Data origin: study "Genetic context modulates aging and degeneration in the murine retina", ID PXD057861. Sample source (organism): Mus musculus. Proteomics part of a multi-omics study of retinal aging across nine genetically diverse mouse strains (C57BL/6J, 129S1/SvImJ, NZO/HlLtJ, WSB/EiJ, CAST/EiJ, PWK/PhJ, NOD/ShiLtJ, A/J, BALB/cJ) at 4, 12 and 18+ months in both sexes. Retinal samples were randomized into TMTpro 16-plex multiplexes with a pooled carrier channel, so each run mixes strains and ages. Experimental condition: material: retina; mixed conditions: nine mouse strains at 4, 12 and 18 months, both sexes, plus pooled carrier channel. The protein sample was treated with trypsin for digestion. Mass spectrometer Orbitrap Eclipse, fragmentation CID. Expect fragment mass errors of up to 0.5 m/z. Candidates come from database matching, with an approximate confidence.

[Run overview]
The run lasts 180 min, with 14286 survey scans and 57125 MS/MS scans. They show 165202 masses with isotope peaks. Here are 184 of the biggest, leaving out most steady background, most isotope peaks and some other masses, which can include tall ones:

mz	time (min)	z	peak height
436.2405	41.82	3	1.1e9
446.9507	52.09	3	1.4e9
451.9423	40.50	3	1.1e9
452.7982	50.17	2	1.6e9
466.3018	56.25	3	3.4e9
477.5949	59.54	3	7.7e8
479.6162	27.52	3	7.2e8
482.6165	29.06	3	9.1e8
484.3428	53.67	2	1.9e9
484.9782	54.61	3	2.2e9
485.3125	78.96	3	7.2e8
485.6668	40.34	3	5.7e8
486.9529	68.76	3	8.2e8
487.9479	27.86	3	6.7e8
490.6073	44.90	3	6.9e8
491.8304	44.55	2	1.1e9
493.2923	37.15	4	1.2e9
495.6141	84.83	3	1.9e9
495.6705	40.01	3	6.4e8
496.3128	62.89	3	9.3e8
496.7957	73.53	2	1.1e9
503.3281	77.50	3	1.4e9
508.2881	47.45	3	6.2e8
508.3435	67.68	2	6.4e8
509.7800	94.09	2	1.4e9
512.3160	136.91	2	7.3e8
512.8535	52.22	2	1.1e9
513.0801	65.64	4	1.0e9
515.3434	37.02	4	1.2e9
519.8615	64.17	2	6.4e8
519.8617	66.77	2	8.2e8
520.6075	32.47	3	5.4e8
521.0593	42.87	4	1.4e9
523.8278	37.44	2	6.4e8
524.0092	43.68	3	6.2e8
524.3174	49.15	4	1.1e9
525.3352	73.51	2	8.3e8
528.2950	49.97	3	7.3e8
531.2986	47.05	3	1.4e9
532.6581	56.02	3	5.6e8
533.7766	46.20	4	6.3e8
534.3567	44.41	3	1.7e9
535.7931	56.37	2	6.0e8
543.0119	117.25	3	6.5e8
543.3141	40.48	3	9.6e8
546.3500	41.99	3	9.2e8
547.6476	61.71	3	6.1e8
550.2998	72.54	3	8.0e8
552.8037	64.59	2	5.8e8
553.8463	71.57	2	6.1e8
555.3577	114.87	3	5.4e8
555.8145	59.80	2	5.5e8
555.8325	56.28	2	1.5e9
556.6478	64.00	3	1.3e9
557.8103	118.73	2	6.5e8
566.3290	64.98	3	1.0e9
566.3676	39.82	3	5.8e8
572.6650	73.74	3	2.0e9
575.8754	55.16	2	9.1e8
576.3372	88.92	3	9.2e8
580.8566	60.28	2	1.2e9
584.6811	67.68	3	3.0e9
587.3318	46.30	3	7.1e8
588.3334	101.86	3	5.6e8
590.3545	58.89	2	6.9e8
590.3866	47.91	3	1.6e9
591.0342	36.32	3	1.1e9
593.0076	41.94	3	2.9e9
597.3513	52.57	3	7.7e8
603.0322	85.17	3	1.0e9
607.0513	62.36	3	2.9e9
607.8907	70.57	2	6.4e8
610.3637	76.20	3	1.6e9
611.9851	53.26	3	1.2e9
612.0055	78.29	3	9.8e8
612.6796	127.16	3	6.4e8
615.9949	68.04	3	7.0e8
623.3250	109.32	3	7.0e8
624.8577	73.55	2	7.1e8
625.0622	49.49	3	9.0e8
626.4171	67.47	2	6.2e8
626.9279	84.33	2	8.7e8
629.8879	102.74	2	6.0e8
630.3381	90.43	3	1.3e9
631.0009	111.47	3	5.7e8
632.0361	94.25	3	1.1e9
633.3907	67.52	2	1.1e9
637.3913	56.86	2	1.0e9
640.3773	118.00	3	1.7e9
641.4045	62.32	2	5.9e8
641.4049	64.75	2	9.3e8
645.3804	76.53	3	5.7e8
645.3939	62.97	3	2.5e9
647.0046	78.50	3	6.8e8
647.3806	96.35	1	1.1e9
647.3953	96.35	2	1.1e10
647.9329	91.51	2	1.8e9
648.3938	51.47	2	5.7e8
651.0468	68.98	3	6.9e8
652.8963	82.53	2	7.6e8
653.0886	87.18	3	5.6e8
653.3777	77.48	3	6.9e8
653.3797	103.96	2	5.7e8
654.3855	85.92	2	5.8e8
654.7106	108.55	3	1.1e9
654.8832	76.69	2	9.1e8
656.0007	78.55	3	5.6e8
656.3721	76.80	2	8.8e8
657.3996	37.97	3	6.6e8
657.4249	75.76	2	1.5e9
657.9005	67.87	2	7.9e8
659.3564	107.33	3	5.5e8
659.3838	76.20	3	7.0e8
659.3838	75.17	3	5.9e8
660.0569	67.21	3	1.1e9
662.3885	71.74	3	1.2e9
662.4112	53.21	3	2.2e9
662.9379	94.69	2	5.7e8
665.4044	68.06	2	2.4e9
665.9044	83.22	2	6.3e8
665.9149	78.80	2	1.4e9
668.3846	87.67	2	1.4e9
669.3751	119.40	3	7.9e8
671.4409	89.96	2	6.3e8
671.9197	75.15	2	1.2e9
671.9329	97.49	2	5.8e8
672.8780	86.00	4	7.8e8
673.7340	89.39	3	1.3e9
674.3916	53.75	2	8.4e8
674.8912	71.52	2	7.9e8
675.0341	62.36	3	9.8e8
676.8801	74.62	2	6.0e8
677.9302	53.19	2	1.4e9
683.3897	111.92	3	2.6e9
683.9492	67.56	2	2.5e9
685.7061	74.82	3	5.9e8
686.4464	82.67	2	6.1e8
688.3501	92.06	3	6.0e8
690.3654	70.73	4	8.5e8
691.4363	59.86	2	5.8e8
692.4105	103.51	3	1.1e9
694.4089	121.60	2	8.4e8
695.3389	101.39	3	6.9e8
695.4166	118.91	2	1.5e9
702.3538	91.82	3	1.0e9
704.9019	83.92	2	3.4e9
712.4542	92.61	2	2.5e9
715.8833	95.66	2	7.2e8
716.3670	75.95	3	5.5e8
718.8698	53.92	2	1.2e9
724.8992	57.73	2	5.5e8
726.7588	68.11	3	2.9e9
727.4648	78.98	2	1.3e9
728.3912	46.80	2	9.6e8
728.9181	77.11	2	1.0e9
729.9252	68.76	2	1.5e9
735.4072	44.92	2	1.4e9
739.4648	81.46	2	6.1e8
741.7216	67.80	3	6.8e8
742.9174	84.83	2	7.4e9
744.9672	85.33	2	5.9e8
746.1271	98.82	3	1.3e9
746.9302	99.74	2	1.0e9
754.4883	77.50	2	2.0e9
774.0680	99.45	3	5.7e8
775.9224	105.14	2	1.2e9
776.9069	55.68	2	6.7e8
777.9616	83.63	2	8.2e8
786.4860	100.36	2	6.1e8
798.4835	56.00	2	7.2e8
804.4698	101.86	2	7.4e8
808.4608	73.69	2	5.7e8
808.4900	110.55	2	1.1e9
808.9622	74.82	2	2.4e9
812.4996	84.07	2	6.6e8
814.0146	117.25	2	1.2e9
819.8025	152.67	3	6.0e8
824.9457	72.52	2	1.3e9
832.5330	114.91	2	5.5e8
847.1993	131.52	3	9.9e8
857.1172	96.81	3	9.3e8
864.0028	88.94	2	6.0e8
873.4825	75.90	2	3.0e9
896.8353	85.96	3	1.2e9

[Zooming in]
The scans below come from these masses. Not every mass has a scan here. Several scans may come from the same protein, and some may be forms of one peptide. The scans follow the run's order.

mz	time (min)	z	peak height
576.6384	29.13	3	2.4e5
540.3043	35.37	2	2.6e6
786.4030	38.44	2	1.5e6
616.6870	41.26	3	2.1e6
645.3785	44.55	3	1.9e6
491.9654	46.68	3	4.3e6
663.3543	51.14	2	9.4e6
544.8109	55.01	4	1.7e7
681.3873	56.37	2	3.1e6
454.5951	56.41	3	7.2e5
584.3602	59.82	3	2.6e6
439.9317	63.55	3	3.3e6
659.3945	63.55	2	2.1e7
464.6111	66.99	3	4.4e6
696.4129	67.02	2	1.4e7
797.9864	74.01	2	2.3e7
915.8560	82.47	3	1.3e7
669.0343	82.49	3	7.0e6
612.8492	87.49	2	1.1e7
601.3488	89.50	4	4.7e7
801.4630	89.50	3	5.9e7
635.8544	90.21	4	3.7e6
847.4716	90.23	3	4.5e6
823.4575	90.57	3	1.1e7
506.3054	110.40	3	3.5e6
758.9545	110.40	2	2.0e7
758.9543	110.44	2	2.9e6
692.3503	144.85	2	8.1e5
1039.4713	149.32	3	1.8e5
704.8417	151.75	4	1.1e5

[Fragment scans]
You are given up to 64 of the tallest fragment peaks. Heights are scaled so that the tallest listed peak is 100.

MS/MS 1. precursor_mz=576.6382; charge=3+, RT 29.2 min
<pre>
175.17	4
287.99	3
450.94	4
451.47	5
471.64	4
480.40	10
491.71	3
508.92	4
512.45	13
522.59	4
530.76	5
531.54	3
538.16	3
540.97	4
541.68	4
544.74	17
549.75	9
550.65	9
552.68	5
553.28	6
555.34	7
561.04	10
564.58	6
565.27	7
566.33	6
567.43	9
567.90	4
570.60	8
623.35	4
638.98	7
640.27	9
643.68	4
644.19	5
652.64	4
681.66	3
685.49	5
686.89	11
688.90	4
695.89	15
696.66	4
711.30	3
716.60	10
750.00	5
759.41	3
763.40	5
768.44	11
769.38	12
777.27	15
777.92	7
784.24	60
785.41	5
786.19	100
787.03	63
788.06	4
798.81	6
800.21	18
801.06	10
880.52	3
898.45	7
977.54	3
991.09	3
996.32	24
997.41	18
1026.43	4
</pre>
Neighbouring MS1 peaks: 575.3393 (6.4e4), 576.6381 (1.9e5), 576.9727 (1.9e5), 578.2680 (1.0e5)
Top candidate: (tmtpro)-RQLQEEQSSYR
Probability: 99%
Source protein: Rootletin (Crocc, Q8CJ40)
Annotated peaks: b6^2+ (544.74); b10^2+ (777.27); b9^2+ (695.89); y4 (512.45); y6 (769.38); b10-18^2+ (768.44); b9-18^2+ (686.89); b5^2+ (480.40); y5 (640.27); y7 (898.45); b3-17 (685.49); y1 (175.17); b8^2+ (652.64); y8 (1026.43)

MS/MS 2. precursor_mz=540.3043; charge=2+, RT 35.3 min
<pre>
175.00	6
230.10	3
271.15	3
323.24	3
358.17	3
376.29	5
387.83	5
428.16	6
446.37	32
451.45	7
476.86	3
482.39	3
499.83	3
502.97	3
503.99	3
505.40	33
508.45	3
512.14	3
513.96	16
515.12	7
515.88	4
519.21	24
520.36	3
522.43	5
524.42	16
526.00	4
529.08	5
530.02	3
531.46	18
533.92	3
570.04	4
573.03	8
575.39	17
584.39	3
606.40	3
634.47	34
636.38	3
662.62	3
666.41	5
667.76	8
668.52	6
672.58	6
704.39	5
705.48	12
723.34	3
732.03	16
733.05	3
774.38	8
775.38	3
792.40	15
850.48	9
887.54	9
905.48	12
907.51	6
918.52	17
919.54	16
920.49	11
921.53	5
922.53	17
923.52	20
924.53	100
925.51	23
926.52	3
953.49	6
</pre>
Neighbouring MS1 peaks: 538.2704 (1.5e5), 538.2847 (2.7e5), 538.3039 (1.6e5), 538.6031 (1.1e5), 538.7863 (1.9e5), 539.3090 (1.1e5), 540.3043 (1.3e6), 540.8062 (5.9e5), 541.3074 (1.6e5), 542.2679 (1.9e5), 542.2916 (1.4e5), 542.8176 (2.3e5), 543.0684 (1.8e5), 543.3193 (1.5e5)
Top candidate: (tmtpro)-AEEASLR
Probability: 99%
Source protein: Rootletin (Crocc, Q8CJ40) (or a close relative)
Annotated peaks: b3 (634.47); b2 (505.40); y4 (446.37); prec-18^2+ (531.46); y5 (575.39); b5 (792.40); b6 (905.48); b4 (705.48); b6-18 (887.54); b5-18 (774.38); y6 (704.39); b1 (376.29); a3 (606.40); b5-18 iso1 (775.38)

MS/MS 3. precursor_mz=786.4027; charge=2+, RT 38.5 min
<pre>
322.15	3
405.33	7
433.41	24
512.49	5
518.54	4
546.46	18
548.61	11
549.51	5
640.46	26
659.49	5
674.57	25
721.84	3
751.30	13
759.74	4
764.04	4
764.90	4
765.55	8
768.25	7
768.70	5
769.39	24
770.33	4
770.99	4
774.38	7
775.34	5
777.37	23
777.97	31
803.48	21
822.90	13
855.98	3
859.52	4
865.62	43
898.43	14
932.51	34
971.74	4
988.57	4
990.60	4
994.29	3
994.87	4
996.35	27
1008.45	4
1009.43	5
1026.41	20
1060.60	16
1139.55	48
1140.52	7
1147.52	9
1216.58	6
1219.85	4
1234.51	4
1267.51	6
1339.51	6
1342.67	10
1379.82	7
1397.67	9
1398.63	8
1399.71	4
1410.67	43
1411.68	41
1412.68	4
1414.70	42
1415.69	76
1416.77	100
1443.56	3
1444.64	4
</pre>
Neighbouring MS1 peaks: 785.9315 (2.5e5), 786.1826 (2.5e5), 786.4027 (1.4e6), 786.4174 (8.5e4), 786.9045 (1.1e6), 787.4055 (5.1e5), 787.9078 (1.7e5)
Against scan 1, the neutral mass is about 156.10 Da lighter. Shared peaks include that scan's y5, y6, y7 and y8.
Top candidate: (tmtpro)-QLQEEQSSYR
Probability: 99%
Source protein: Rootletin (Crocc, Q8CJ40)
Annotated peaks: y9 (1139.55); b5 (932.51); y5 (640.46); b3 (674.57); y6 (769.39); b1 (433.41); prec-18^2+ (777.37); b4 (803.48); y8 (1026.41); b2 (546.46); b6 (1060.60); y7 (898.43); y6-18 (751.30); b9 (1397.67); b7 (1147.52); b9 iso1 (1398.63); b9-18 (1379.82); y9 iso1 (1140.52); a1 (405.33); b8-18 (1216.58); y8-17 (1009.43); a2 (518.54); y6 iso1 (770.33); b8 (1234.51); y8-18 (1008.45)

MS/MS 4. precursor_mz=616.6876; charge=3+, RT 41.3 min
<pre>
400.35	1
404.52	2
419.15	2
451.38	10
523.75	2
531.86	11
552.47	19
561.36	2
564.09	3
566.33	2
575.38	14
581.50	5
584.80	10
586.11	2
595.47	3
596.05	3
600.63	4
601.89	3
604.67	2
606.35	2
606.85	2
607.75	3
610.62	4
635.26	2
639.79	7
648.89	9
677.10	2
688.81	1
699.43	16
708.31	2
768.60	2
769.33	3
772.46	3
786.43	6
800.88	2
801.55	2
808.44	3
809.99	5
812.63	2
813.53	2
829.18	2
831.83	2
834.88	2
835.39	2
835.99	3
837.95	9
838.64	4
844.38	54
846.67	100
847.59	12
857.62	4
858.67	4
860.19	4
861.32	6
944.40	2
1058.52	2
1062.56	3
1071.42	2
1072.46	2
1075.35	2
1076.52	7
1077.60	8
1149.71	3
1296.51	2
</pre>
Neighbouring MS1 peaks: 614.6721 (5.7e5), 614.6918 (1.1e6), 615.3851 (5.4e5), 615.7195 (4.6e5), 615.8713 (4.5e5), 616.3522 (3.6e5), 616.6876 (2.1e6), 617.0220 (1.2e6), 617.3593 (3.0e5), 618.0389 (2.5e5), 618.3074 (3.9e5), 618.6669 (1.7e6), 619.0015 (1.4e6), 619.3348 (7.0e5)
Top candidate: (tmtpro)-RPTASSSASFTK(tmtpro)
Probability: 99%
Source protein: DnaJ homolog subfamily C member 27 (Dnajc27, Q8CFP6)
Annotated peaks: y2 (552.47); y3 or b11^2+ (699.43); b9^2+ (575.38); b8^2+ (531.86); y1 (451.38); b10^2+ (648.89); y4 (786.43); y5 (857.62); y9^2+ (595.47); b9 (1149.71); b8 (1062.56)

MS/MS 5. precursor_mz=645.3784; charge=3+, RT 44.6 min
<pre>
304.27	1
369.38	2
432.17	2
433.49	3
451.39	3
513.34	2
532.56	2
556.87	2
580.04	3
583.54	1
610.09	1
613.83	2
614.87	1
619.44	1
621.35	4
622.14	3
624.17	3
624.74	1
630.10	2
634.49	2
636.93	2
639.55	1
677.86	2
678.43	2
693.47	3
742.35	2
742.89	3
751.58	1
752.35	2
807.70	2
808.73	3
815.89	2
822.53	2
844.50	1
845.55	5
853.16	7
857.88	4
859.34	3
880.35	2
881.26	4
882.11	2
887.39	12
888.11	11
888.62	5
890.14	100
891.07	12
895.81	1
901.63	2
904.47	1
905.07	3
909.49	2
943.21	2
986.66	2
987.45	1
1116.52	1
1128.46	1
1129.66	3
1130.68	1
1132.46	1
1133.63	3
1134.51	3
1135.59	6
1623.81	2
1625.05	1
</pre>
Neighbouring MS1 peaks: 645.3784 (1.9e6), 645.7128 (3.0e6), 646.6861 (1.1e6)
Top candidate: (tmtpro)-K(tmtpro)QC(cam)SELEK(tmtpro)
Probability: 90%
Source protein: Rootletin (Crocc, Q8CJ40)
Annotated peaks: b5^2+ (621.35); y1 (451.39); y3 (693.47); b6^2+ (677.86); y4 (822.53)

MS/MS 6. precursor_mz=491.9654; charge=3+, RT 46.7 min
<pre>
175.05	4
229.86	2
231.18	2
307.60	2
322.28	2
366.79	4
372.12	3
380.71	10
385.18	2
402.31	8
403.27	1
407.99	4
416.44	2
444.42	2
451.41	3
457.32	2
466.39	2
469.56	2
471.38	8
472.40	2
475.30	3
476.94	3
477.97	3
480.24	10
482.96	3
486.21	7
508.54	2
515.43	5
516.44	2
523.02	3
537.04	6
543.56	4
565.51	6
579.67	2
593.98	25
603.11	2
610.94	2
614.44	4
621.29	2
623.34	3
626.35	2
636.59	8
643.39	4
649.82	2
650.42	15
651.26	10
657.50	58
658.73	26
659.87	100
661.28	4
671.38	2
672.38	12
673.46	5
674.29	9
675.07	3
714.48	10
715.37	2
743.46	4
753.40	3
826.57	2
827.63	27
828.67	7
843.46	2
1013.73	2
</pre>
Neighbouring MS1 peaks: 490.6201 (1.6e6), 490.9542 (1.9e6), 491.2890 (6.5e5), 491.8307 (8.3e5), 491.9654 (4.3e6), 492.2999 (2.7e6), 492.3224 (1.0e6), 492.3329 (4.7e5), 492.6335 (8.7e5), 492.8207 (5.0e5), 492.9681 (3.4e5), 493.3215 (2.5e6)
Top candidate: (tmtpro)-RVAEAQLGGLR
Probability: 99%
Source protein: Rootletin (Crocc, Q8CJ40)
Annotated peaks: b9^2+ (593.98); b10^2+ (650.42); y7 (714.48); b4^2+ (380.71); b6^2+ (480.24); y4 (402.31); b8^2+ (565.51); b7^2+ (537.04); y5 (515.43); b4-17 (743.46); y1 (175.05); y6 (643.39); b3-17 (614.44); y7 iso1 (715.37); b5^2+ (416.44); y10 (1013.73); y6^2+ (322.28); y8 (843.46); y5 iso1 (516.44); y4 iso1 (403.27)

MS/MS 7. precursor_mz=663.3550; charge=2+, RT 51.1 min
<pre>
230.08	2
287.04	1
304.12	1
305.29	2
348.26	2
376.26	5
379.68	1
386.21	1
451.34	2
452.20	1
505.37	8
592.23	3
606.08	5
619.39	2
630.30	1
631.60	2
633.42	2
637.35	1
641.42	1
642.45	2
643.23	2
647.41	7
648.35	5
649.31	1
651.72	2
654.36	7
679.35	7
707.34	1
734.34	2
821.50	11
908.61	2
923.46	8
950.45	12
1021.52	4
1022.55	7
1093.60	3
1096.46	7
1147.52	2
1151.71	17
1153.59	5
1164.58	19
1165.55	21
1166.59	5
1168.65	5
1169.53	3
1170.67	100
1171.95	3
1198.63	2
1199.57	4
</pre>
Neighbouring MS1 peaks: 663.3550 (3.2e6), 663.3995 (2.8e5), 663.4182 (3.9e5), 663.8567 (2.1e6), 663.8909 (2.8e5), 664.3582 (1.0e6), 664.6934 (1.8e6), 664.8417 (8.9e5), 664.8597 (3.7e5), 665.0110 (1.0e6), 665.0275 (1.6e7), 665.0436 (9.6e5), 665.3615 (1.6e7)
Top candidate: (tmtpro)-AESSPFVER
Probability: 99%
Source protein: Endoplasmin (Hsp90b1, P08113)
Annotated peaks: b8 (1151.71); y8 (950.45); y7 (821.50); b2 (505.37); b6 (923.46); prec-18^2+ (654.36); y5 (647.41); b7 (1022.55); b4 (679.35); b1 (376.26); b3 (592.23); y6 (734.34); y2 (304.12)

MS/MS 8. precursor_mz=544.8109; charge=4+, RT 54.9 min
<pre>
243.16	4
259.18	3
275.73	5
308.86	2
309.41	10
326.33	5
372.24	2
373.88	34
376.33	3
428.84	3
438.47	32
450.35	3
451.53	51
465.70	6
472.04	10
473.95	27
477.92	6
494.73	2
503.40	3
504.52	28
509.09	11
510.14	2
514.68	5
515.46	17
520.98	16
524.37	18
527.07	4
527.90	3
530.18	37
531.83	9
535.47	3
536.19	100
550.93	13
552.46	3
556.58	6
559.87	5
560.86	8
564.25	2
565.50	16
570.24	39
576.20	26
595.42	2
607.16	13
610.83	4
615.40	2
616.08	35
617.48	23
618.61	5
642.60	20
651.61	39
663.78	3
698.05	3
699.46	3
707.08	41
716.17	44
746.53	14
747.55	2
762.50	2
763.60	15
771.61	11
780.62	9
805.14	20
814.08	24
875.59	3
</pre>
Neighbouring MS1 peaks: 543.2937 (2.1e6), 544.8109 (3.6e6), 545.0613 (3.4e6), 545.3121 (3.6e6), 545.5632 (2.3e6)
Top candidate: (tmtpro)-AQLEEATAAHAQTVK(tmtpro)
Probability: 99%
Source protein: Rootletin (Crocc, Q8CJ40)
Annotated peaks: y1 (451.53); y11^2+ (716.17); y3 (651.61); y7^2+ (530.18); y9^2+ (616.08); b2 (504.52); b13^2+ (814.08); b3 (617.48); y10-18^2+ (642.60); b13-18^2+ (805.14); b7^2+ (524.37); y8^2+ (565.50); y12^3+ or y7-18^2+ (520.98); b12^2+ (763.60); b4 (746.53); y9-18^2+ (607.16); y12-18^2+ (771.61); y12^2+ (780.62); b3 iso1 (618.61); b5 (875.59); b1 (376.33); b4 iso1 (747.55)

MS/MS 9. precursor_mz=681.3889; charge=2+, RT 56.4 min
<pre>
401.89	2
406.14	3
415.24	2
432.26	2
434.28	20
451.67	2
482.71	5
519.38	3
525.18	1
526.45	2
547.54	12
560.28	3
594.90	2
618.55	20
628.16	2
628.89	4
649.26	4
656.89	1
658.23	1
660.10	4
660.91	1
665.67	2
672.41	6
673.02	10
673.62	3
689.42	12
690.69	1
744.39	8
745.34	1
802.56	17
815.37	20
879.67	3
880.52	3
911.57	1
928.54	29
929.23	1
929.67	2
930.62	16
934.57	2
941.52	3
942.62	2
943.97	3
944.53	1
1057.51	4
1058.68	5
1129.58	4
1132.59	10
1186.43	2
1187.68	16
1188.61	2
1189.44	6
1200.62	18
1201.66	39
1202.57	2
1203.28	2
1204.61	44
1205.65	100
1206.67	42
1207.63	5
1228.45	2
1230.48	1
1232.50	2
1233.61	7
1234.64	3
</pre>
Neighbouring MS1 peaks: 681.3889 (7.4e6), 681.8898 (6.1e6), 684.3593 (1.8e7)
Top candidate: (tmtpro)-EIAALQQER
Probability: 99%
Source protein: Rootletin (Crocc, Q8CJ40)
Annotated peaks: y8 (928.54); y7 (815.37); b1 (434.28); b3 (618.55); b5 (802.56); b8 (1187.68); b6 (930.62); b2 (547.54); b4 (689.42); y6 (744.39); b7 (1058.68); a2 (519.38); y4 (560.28); y3 (432.26); y3-17 (415.24); b8 iso1 (1188.61); y6 iso1 (745.34)

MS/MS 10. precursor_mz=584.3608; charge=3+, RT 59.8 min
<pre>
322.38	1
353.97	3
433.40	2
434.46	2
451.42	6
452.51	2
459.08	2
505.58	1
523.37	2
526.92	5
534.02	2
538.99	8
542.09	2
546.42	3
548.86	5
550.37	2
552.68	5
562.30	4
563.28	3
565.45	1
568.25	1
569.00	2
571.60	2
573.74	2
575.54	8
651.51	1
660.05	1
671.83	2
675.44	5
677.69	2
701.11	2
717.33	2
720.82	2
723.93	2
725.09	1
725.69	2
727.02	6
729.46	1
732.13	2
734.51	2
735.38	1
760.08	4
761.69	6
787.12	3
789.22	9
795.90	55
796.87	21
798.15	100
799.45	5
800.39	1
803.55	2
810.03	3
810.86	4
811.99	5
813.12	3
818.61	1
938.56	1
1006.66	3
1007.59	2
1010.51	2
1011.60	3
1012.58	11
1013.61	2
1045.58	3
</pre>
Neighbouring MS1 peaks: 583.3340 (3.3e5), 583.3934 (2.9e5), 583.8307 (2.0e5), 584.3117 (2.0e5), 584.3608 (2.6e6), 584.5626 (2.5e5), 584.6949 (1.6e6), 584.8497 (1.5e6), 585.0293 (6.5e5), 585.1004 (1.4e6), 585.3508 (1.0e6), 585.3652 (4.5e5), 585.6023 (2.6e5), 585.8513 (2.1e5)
Top candidate: (tmtpro)-QLEQLEVK(tmtpro)R
Probability: 90%
Source protein: Rootletin (Crocc, Q8CJ40)
Annotated peaks: b8^2+ (789.22); y6^2+ (538.99); b3 (675.44); b6 (1045.58); b2 (546.42); b1 (433.40); b4 (803.55)

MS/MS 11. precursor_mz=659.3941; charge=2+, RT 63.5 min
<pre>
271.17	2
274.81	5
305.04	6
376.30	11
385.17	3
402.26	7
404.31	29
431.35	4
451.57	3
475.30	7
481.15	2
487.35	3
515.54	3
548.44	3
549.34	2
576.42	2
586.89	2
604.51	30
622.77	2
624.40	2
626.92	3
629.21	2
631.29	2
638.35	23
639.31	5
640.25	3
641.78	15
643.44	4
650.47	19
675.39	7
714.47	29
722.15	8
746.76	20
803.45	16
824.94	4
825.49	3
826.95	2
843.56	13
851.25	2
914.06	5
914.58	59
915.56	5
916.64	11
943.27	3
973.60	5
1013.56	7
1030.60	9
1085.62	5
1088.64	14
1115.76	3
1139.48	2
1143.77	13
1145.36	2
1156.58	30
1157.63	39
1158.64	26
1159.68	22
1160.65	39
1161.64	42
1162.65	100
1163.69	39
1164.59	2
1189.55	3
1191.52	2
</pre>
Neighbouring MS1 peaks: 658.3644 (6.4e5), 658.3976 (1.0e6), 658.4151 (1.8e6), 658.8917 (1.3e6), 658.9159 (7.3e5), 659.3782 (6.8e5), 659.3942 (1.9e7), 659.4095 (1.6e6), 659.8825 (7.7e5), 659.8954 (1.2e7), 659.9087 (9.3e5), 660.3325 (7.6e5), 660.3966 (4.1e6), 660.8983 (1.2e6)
Compared with scan 6, the neutral mass is about 156.10 Da lighter. Shared peaks include scan 6's y4, y6, y7 and y8.
Top candidate: (tmtpro)-VAEAQLGGLR
Probability: 99%
Source protein: Rootletin (Crocc, Q8CJ40)
Annotated peaks: y9 (914.58); b3 (604.51); y7 (714.47); b1 (404.31); prec-18^2+ (650.47); b5 (803.45); b9 (1143.77); y8 (843.56); a1 (376.30); b6 (916.64); b8 (1030.60); y4 (402.26); b8-17 (1013.56); b2 (475.30); b4 (675.39); b7 (973.60); y9 iso1 (915.56); y6 (643.44); a9 (1115.76); y8-18 (825.49); y2-17 (271.17); a3 (576.42)

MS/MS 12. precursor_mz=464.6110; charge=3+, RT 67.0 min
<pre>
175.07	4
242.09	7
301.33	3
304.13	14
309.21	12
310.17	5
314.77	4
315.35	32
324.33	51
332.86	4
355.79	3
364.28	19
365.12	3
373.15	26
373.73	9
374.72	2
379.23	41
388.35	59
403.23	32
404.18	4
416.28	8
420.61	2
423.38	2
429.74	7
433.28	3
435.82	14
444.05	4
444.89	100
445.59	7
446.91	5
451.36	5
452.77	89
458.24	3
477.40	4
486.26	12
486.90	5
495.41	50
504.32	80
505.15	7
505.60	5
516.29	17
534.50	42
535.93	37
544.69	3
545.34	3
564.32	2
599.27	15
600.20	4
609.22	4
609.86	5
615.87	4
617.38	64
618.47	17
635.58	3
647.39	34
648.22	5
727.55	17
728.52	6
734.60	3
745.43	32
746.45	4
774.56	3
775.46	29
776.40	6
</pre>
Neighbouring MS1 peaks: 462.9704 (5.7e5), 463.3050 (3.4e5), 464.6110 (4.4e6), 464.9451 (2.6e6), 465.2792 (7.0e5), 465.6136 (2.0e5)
Top candidate: (tmtpro)-AGTLQLTVER
Probability: 99%
Source protein: Rootletin (Crocc, Q8CJ40)
Annotated peaks: b6^2+ (444.89); y4 (504.32); y5 (617.38); b5^2+ (388.35); b7^2+ (495.41); b5-18^2+ (379.23); b8-18^2+ (535.93); b4 (647.39); y3 (403.23); y6 (745.43); b5 (775.46); y6^2+ (373.15); y6-18^2+ (364.28); y5 iso1 (618.47); b3-18 (516.29); y2 (304.13); b6-18^2+ (435.82); y5^2+ (309.21); y4-18 or b7-18^2+ (486.26); b2-17 (416.28); y7^2+ (429.74); y4 iso1 (505.15); b5 iso1 (776.40); b4 iso1 (648.22); y3 iso1 (404.18); y6 iso1 (746.45); y1 (175.07); b2 (433.28)

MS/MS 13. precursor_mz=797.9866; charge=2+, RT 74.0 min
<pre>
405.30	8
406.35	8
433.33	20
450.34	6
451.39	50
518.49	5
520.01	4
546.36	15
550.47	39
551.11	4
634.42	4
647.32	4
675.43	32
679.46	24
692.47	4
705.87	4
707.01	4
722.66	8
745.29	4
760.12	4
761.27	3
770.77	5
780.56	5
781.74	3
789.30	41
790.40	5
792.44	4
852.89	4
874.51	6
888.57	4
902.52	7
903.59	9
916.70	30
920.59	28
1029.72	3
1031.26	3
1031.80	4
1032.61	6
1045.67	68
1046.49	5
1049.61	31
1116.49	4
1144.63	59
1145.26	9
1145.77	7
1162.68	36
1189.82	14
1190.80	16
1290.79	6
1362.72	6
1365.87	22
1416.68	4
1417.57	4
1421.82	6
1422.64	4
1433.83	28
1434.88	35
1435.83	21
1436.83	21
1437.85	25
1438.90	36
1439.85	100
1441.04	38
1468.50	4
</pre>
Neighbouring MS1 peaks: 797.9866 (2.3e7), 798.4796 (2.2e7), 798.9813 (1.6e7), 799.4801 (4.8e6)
Against scan 10, the neutral mass is about 156.10 Da lighter. Shared peaks include that scan's b1, b2, b3 and b6.
Top candidate: (tmtpro)-QLEQLEVK(tmtpro)
Probability: 99%
Source protein: Rootletin (Crocc, Q8CJ40)
Annotated peaks: b6 (1045.67); b7 (1144.63); y1 (451.39); prec-18^2+ (789.30); y2 (550.47); y7 (1162.68); b3 (675.43); y6 (1049.61); b5 (916.70); y5 (920.59); y3 (679.46); b1 (433.33); b2 (546.36); y5-17 (903.59); a1 (405.30); y5-18 (902.52); y6-17 (1032.61); a2 (518.49); b6 iso1 (1046.49); y4 (792.44); a5 (888.57)

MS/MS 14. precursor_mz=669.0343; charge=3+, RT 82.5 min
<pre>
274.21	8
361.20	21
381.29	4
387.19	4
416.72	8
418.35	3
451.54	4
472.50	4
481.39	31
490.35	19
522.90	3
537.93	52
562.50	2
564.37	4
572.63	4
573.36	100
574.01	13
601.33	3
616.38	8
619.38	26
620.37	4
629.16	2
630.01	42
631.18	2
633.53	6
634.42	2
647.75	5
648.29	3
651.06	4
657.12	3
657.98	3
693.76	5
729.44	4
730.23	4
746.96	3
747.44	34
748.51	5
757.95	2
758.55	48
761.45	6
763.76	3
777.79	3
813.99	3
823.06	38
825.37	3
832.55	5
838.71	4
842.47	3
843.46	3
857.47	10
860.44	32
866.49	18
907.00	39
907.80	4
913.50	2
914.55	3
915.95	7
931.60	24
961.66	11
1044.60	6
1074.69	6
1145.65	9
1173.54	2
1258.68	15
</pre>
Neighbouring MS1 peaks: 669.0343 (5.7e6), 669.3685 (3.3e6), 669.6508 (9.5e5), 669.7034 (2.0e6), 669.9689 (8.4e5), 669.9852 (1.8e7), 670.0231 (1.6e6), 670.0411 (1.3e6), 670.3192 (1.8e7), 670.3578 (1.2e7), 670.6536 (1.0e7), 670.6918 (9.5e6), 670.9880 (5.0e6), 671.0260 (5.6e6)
Top candidate: (tmtpro)-LSGAQAELALQEESVR
Probability: 99%
Source protein: Rootletin (Crocc, Q8CJ40)
Annotated peaks: b9^2+ (573.36); b8^2+ (537.93); b12^2+ (758.55); b10^2+ (630.01); b15-18^2+ (907.00); b13^2+ (823.06); y6 (747.44); y7 (860.44); b7^2+ (481.39); y5 (619.38); y8 (931.60); y3 (361.20); y4 (490.35); b14^2+ (866.49); b10 (1258.68); b7 (961.66); b14-18^2+ (857.47); b9 (1145.65); y2 (274.21); b6^2+ (416.72); b4-17 (616.38); b8 (1074.69); y9 (1044.60); b5 (761.45); b4 (633.53); b6 (832.55); y6 iso1 (748.51); b9-18^2+ (564.37); y5 iso1 (620.37); y6-18 (729.44); y7-18 (842.47); y8-17 (914.55); b1 (418.35); y5-18 (601.33); b13-18^2+ (813.99); y9^2+ (522.90); y8-18 (913.50); b3 (562.50); b4 iso1 (634.42)

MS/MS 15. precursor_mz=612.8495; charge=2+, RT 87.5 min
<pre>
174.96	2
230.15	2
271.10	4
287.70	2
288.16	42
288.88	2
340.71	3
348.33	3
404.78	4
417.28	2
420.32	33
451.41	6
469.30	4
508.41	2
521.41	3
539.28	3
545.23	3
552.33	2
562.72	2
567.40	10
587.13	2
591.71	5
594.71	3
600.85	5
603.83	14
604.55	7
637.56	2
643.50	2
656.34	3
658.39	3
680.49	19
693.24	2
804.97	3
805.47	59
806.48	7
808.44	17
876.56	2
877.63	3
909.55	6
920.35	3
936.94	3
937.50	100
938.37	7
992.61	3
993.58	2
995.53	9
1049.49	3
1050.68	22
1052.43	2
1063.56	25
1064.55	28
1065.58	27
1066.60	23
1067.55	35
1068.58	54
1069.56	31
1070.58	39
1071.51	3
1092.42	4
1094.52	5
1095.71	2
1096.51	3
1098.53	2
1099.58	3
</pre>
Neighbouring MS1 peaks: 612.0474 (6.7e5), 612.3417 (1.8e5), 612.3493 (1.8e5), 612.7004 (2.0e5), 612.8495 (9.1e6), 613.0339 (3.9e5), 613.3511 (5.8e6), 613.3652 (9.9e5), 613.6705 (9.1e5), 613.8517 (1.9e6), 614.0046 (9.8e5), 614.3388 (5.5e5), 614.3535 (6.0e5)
Top candidate: (tmtpro)-DFLQELR
Probability: 99%
Source protein: Rootletin (Crocc, Q8CJ40)
Annotated peaks: b5 (937.50); y6 (805.47); y2 (288.16); b1 (420.32); b6 (1050.68); b3 (680.49); b4 (808.44); prec-18^2+ (603.83); b2 (567.40); b5 iso1 (938.37); y6 iso1 (806.48); a5 (909.55); y5 (658.39); a2 (539.28); y4 (545.23); y3 (417.28)

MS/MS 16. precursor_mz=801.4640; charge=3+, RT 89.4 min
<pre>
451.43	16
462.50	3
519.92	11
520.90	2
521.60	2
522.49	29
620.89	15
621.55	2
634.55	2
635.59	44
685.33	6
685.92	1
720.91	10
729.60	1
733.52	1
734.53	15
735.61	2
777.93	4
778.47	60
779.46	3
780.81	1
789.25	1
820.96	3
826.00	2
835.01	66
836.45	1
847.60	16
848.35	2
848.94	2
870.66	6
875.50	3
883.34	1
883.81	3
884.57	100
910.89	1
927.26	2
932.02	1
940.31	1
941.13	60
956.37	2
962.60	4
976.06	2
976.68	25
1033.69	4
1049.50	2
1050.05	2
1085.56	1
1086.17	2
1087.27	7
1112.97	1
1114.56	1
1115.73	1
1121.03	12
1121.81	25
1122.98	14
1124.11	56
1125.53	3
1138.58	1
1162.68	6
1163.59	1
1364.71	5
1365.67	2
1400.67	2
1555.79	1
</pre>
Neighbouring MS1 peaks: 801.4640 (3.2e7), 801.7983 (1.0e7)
Top candidate: (tmtpro)-WK(tmtpro)DSDEADLVLAK(tmtpro)
Probability: 99%
Source protein: Chromobox protein homolog 3 (Cbx3, P23198)
Annotated peaks: b10^2+ (884.57); b9^2+ (835.01); b8^2+ (778.47); b11^2+ (941.13); y3 (635.59); y2 (522.49); b12^2+ (976.68); y5 (847.60); y1 (451.43); b5^2+ (620.89); y4 (734.53); b3^2+ (519.92); b7^2+ (720.91); y8 (1162.68); b6^2+ (685.33); y10 (1364.71); y6 (962.60); y7 (1033.69); b10-18^2+ (875.50); b4 (1125.53); b2^2+ (462.50); y4 iso1 (735.61); b9-18^2+ (826.00); y10 iso1 (1365.67); y8 iso1 (1163.59); b8 (1555.79)

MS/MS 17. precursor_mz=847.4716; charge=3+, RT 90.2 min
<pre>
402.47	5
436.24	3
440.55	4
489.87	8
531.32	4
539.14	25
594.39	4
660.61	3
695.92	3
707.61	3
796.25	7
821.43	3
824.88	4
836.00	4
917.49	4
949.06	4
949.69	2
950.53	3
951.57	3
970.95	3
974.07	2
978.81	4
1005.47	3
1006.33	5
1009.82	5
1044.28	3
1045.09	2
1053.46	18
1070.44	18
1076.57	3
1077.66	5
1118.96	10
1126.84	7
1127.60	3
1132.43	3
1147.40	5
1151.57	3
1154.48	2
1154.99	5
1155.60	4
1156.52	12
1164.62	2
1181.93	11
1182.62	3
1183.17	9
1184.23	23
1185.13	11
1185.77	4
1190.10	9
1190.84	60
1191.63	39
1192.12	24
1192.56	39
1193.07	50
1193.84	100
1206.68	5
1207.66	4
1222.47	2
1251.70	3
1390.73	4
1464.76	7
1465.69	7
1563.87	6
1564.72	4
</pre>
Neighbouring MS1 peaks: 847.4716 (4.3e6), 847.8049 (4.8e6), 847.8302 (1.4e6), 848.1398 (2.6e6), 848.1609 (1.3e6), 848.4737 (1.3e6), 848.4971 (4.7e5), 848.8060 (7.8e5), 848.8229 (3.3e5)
Top candidate: (tmtpro)-MSALNESLAQDK(tmtpro)LELNR
Probability: 99%
Source protein: Rootletin (Crocc, Q8CJ40)
Annotated peaks: y6^2+ (539.14); y7 (1192.12); y16^2+ (1053.46); b14^2+ (1070.44); b11 (1464.76); b11 iso1 (1465.69); b15^2+ (1126.84); y11^2+ (796.25); y3 (402.47); b12^2+ (949.06); b3 (594.39); b4 (707.61); b6 (950.53); b1 (436.24); b5 (821.43); y8^2+ (660.61); y9^2+ (695.92); y14^2+ (974.07)

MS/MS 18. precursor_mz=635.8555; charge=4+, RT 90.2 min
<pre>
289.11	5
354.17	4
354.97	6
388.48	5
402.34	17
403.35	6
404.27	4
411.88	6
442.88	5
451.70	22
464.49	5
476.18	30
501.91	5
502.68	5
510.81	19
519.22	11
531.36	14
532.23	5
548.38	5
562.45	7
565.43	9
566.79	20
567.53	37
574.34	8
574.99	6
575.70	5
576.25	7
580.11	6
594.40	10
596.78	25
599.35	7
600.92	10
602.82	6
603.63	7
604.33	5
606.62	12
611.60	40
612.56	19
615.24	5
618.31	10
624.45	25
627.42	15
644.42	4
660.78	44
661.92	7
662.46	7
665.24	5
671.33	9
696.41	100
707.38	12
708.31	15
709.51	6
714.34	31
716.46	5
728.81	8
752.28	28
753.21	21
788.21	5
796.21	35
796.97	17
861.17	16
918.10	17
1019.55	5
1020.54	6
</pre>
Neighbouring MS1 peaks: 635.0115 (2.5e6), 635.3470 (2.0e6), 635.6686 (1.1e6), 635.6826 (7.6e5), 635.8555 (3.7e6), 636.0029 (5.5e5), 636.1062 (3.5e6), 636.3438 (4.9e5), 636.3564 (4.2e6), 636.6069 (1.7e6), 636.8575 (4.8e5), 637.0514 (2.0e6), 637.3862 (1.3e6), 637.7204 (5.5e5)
Same neutral mass as scan 17, in a different charge state and at about the same time. The peaks in common include that scan's b3, b4, y3, y8^2+ and y11^2+.
Top candidate: (tmtpro)-MSALNESLAQDK(tmtpro)LELNR
Probability: 99%
Source protein: Rootletin (Crocc, Q8CJ40)
Annotated peaks: y8^2+ (660.78); b9^2+ (611.60); y11^2+ (796.21); y3 (402.34); y5-17 (627.42); y4 (531.36); b4 (707.38); b3 (594.40); y12^3+ (574.34); y3 iso1 (403.35); b7-17 (1020.54); y2 (289.11); b7-18 (1019.55); y4 iso1 (532.23); y5 (644.42)

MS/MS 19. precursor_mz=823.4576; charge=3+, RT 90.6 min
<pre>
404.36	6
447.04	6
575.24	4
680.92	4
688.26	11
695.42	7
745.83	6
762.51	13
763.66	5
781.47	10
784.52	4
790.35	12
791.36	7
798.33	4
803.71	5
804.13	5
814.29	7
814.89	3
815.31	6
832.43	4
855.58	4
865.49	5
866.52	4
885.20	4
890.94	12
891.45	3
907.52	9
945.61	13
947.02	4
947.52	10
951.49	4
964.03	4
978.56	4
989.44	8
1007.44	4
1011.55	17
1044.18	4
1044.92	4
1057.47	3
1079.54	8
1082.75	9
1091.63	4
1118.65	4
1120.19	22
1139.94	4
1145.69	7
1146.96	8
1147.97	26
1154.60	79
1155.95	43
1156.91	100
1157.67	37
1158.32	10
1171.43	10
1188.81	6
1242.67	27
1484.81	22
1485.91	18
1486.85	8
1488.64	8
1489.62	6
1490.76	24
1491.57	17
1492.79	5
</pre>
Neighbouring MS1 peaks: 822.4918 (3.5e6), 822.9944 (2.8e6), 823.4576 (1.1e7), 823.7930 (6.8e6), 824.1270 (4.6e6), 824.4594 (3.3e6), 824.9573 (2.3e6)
Top candidate: (tmtpro)-GESSLEALK(tmtpro)QELQGSQR
Probability: 99%
Source protein: Rootletin (Crocc, Q8CJ40)
Annotated peaks: b16^2+ (1147.97); y10 (1490.76); b13^2+ (1011.55); y10 iso1 (1491.57); y8 (945.61); b9^2+ (762.51); b11^2+ (890.94); y6 (688.26); b12^2+ (947.52); y11^2+ (781.47); b6 (907.52); y15^2+ (989.44); y10^2+ (745.83); y5 (575.24); b7 (978.56); b8 (1091.63)

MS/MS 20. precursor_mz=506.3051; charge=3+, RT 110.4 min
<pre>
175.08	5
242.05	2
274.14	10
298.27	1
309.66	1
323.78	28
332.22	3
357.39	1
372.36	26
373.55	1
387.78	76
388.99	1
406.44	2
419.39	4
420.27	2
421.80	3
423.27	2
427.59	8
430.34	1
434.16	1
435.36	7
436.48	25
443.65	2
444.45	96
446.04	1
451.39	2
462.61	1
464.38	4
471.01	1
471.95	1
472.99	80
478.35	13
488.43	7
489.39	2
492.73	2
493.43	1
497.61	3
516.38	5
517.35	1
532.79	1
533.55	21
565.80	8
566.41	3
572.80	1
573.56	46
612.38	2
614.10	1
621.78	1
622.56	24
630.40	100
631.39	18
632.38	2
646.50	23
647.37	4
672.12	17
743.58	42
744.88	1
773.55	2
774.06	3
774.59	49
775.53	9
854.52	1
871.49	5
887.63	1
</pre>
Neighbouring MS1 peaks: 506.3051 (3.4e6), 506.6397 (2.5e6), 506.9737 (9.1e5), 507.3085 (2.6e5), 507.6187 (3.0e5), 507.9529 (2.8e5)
Top candidate: (tmtpro)-DLLQLGGELVR
Probability: 99%
Source protein: Rootletin (Crocc, Q8CJ40)
Annotated peaks: y6 (630.40); b5^2+ (444.45); b6^2+ (472.99); b4 (774.59); y5 (573.56); y7 (743.58); b3^2+ (323.78); y7^2+ (372.36); y8^2+ (436.48); b9^2+ (622.56); b3 (646.50); b2 (533.55); y6 iso1 (631.39); b10^2+ (672.12); y2 (274.14); b4 iso1 (775.53); b8^2+ (565.80); y8-18^2+ (427.59); b5-18^2+ (435.36); y8 (871.49); y1 (175.08); y4 (516.38); b3 iso1 (647.37); y4 iso1 (517.35)

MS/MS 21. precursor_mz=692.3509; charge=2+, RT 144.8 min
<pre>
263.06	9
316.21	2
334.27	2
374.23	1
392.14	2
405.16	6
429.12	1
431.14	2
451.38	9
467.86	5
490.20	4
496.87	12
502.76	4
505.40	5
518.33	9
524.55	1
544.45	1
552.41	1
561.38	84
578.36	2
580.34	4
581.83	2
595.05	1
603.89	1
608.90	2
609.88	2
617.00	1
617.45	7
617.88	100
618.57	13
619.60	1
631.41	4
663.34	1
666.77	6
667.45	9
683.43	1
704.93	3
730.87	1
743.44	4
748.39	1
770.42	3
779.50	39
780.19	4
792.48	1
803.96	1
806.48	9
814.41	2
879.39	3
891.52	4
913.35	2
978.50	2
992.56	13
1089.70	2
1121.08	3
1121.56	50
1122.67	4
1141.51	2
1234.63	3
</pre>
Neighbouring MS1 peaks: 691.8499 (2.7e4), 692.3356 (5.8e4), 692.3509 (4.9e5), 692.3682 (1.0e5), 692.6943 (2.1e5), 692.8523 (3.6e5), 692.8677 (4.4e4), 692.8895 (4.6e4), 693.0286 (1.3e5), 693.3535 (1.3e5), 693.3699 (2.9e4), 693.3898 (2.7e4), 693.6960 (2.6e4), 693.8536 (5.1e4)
Top candidate: (tmtpro)-TVWDWELM
Probability: 99%
Source protein: Endoplasmin (Hsp90b1, P08113)
Annotated peaks: b6 (1121.56); b5 (992.56); y2 (263.06); b4 (806.48); b2 (505.40); b6 iso1 (1122.67); y6 (879.39); b7 (1234.63); y4 (578.36)

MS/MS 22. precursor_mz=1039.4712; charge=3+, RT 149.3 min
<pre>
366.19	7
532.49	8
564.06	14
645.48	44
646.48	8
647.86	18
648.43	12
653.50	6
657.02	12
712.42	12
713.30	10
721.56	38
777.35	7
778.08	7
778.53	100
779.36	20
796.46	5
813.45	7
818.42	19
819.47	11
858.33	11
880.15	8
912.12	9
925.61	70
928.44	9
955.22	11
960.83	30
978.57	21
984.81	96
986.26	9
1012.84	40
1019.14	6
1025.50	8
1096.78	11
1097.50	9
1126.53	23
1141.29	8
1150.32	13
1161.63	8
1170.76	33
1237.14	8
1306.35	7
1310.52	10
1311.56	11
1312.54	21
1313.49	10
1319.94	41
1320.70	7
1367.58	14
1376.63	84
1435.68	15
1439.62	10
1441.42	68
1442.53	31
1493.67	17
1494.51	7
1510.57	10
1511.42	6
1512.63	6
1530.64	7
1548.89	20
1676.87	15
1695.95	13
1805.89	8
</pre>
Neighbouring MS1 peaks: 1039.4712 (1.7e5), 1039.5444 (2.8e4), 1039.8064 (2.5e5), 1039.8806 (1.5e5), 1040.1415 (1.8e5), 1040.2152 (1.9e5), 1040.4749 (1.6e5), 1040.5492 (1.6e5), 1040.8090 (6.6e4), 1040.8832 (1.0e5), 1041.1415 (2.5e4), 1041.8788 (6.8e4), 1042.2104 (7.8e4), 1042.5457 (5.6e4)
Top candidate: (tmtpro)-GFTDADNTWEPEENLDC(cam)PELIEAF
Probability: 90%
Source protein: a variant or close relative of Chromobox protein homolog 3 (Cbx3, P23198)
Annotated peaks: b5-18 (778.53); b20^2+ (1319.94); b15^2+ (1012.84); y6 (721.56); b8 (1126.53); y8 (978.57); b9 (1312.54); b5-18 iso1 (779.36); y7 (818.42); b8^2+ (564.06); b17^2+ (1150.32); b9^2+ (657.02); y7 iso1 (819.47); b20-18^2+ (1310.52); b9 iso1 (1313.49); b7 (1025.50); y3 (366.19); b5 (796.46)

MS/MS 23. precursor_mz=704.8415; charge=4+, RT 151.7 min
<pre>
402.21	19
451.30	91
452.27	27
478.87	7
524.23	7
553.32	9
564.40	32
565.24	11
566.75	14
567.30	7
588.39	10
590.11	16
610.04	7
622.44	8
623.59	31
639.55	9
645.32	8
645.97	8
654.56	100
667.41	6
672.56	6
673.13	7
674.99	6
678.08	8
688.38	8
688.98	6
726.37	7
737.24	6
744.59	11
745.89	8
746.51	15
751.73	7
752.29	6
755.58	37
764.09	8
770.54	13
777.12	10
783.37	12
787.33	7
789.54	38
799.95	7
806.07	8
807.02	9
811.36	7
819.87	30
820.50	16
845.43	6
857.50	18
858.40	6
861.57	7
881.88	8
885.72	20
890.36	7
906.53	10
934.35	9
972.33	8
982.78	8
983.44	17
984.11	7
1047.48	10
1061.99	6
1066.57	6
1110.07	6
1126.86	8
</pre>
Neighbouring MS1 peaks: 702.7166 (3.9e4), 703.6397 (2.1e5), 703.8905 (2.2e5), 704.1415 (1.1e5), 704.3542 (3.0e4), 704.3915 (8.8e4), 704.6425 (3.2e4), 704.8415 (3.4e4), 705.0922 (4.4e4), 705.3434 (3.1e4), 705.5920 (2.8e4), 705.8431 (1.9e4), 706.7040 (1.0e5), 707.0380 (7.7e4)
Top candidate: (ac)-SSNAGEWC(cam)LMESDPGVFTELIK(tmtpro)
Probability: 90%
Source protein: Ubiquitin carboxyl-terminal hydrolase isozyme L5 (Uchl5, Q9WUP7)
Annotated peaks: b11^2+ or y9^2+ (654.56); y1 (451.30); y11^2+ or b13^2+ (755.58); y2 (564.40); y12^2+ (819.87); y1 iso1 (452.27); y13^2+ (885.72); b4 (402.21); y2 iso1 (565.24); b6 (588.39); b9 (1047.48); b8 (934.35); b16^2+ (881.88)

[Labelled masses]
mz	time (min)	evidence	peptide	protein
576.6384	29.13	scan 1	(tmtpro)-RQLQEEQSSYR	Crocc
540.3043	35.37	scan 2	(tmtpro)-AEEASLR	Crocc (or a close relative)
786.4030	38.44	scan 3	(tmtpro)-QLQEEQSSYR	Crocc
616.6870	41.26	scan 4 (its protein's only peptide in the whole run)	(tmtpro)-RPTASSSASFTK(tmtpro)	Dnajc27 (rests on one peptide)
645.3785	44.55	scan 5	(tmtpro)-K(tmtpro)QC(cam)SELEK(tmtpro)	Crocc
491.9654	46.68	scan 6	(tmtpro)-RVAEAQLGGLR	Crocc
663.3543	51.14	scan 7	(tmtpro)-AESSPFVER	Hsp90b1
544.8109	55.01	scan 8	(tmtpro)-AQLEEATAAHAQTVK(tmtpro)	Crocc
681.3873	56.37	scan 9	(tmtpro)-EIAALQQER	Crocc
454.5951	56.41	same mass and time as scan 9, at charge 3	(tmtpro)-EIAALQQER	Crocc
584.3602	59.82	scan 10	(tmtpro)-QLEQLEVK(tmtpro)R	Crocc
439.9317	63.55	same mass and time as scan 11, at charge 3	(tmtpro)-VAEAQLGGLR	Crocc
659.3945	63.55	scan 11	(tmtpro)-VAEAQLGGLR	Crocc
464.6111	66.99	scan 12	(tmtpro)-AGTLQLTVER	Crocc
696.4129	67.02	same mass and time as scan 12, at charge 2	(tmtpro)-AGTLQLTVER	Crocc
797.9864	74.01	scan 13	(tmtpro)-QLEQLEVK(tmtpro)	Crocc
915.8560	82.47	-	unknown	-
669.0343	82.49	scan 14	(tmtpro)-LSGAQAELALQEESVR	Crocc
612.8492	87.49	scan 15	(tmtpro)-DFLQELR	Crocc
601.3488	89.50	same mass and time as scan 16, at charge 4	(tmtpro)-WK(tmtpro)DSDEADLVLAK(tmtpro)	Cbx3
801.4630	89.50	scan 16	(tmtpro)-WK(tmtpro)DSDEADLVLAK(tmtpro)	Cbx3
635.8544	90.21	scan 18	(tmtpro)-MSALNESLAQDK(tmtpro)LELNR	Crocc
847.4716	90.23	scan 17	(tmtpro)-MSALNESLAQDK(tmtpro)LELNR	Crocc
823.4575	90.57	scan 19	(tmtpro)-GESSLEALK(tmtpro)QELQGSQR	Crocc
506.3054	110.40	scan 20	(tmtpro)-DLLQLGGELVR	Crocc
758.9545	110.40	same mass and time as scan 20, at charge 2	(tmtpro)-DLLQLGGELVR	Crocc
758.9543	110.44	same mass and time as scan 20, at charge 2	(tmtpro)-DLLQLGGELVR	Crocc
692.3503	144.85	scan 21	(tmtpro)-TVWDWELM	Hsp90b1
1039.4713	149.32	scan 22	(tmtpro)-GFTDADNTWEPEENLDC(cam)PELIEAF	a variant or close relative of Cbx3
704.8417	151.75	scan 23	(ac)-SSNAGEWC(cam)LMESDPGVFTELIK(tmtpro)	Uchl5

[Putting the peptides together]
- Scans 1, 2, 3, 5, 6, 8, 9, 10, 11, 12, 13, 14, 15, 17, 18, 19 and 20: 16 peptides of Rootletin (Crocc, Q8CJ40). These scans cover residues 148-158, 187-194, 322-332, 668-676, 730-736, 742-758, 1042-1050, 1123-1137, 1335-1351, 1428-1438, 1506-1512, 1567-1582 and 1693-1702 of its 2009 residues. 1 of the peptides could also come from a close relative.
- Scans 7 and 21: 2 peptides of Endoplasmin (Hsp90b1, P08113). These scans cover residues 329-336 and 549-557 of its 802 residues.
- Scans 16 and 22: 2 peptides of Chromobox protein homolog 3 (Cbx3, P23198) or of its close relatives.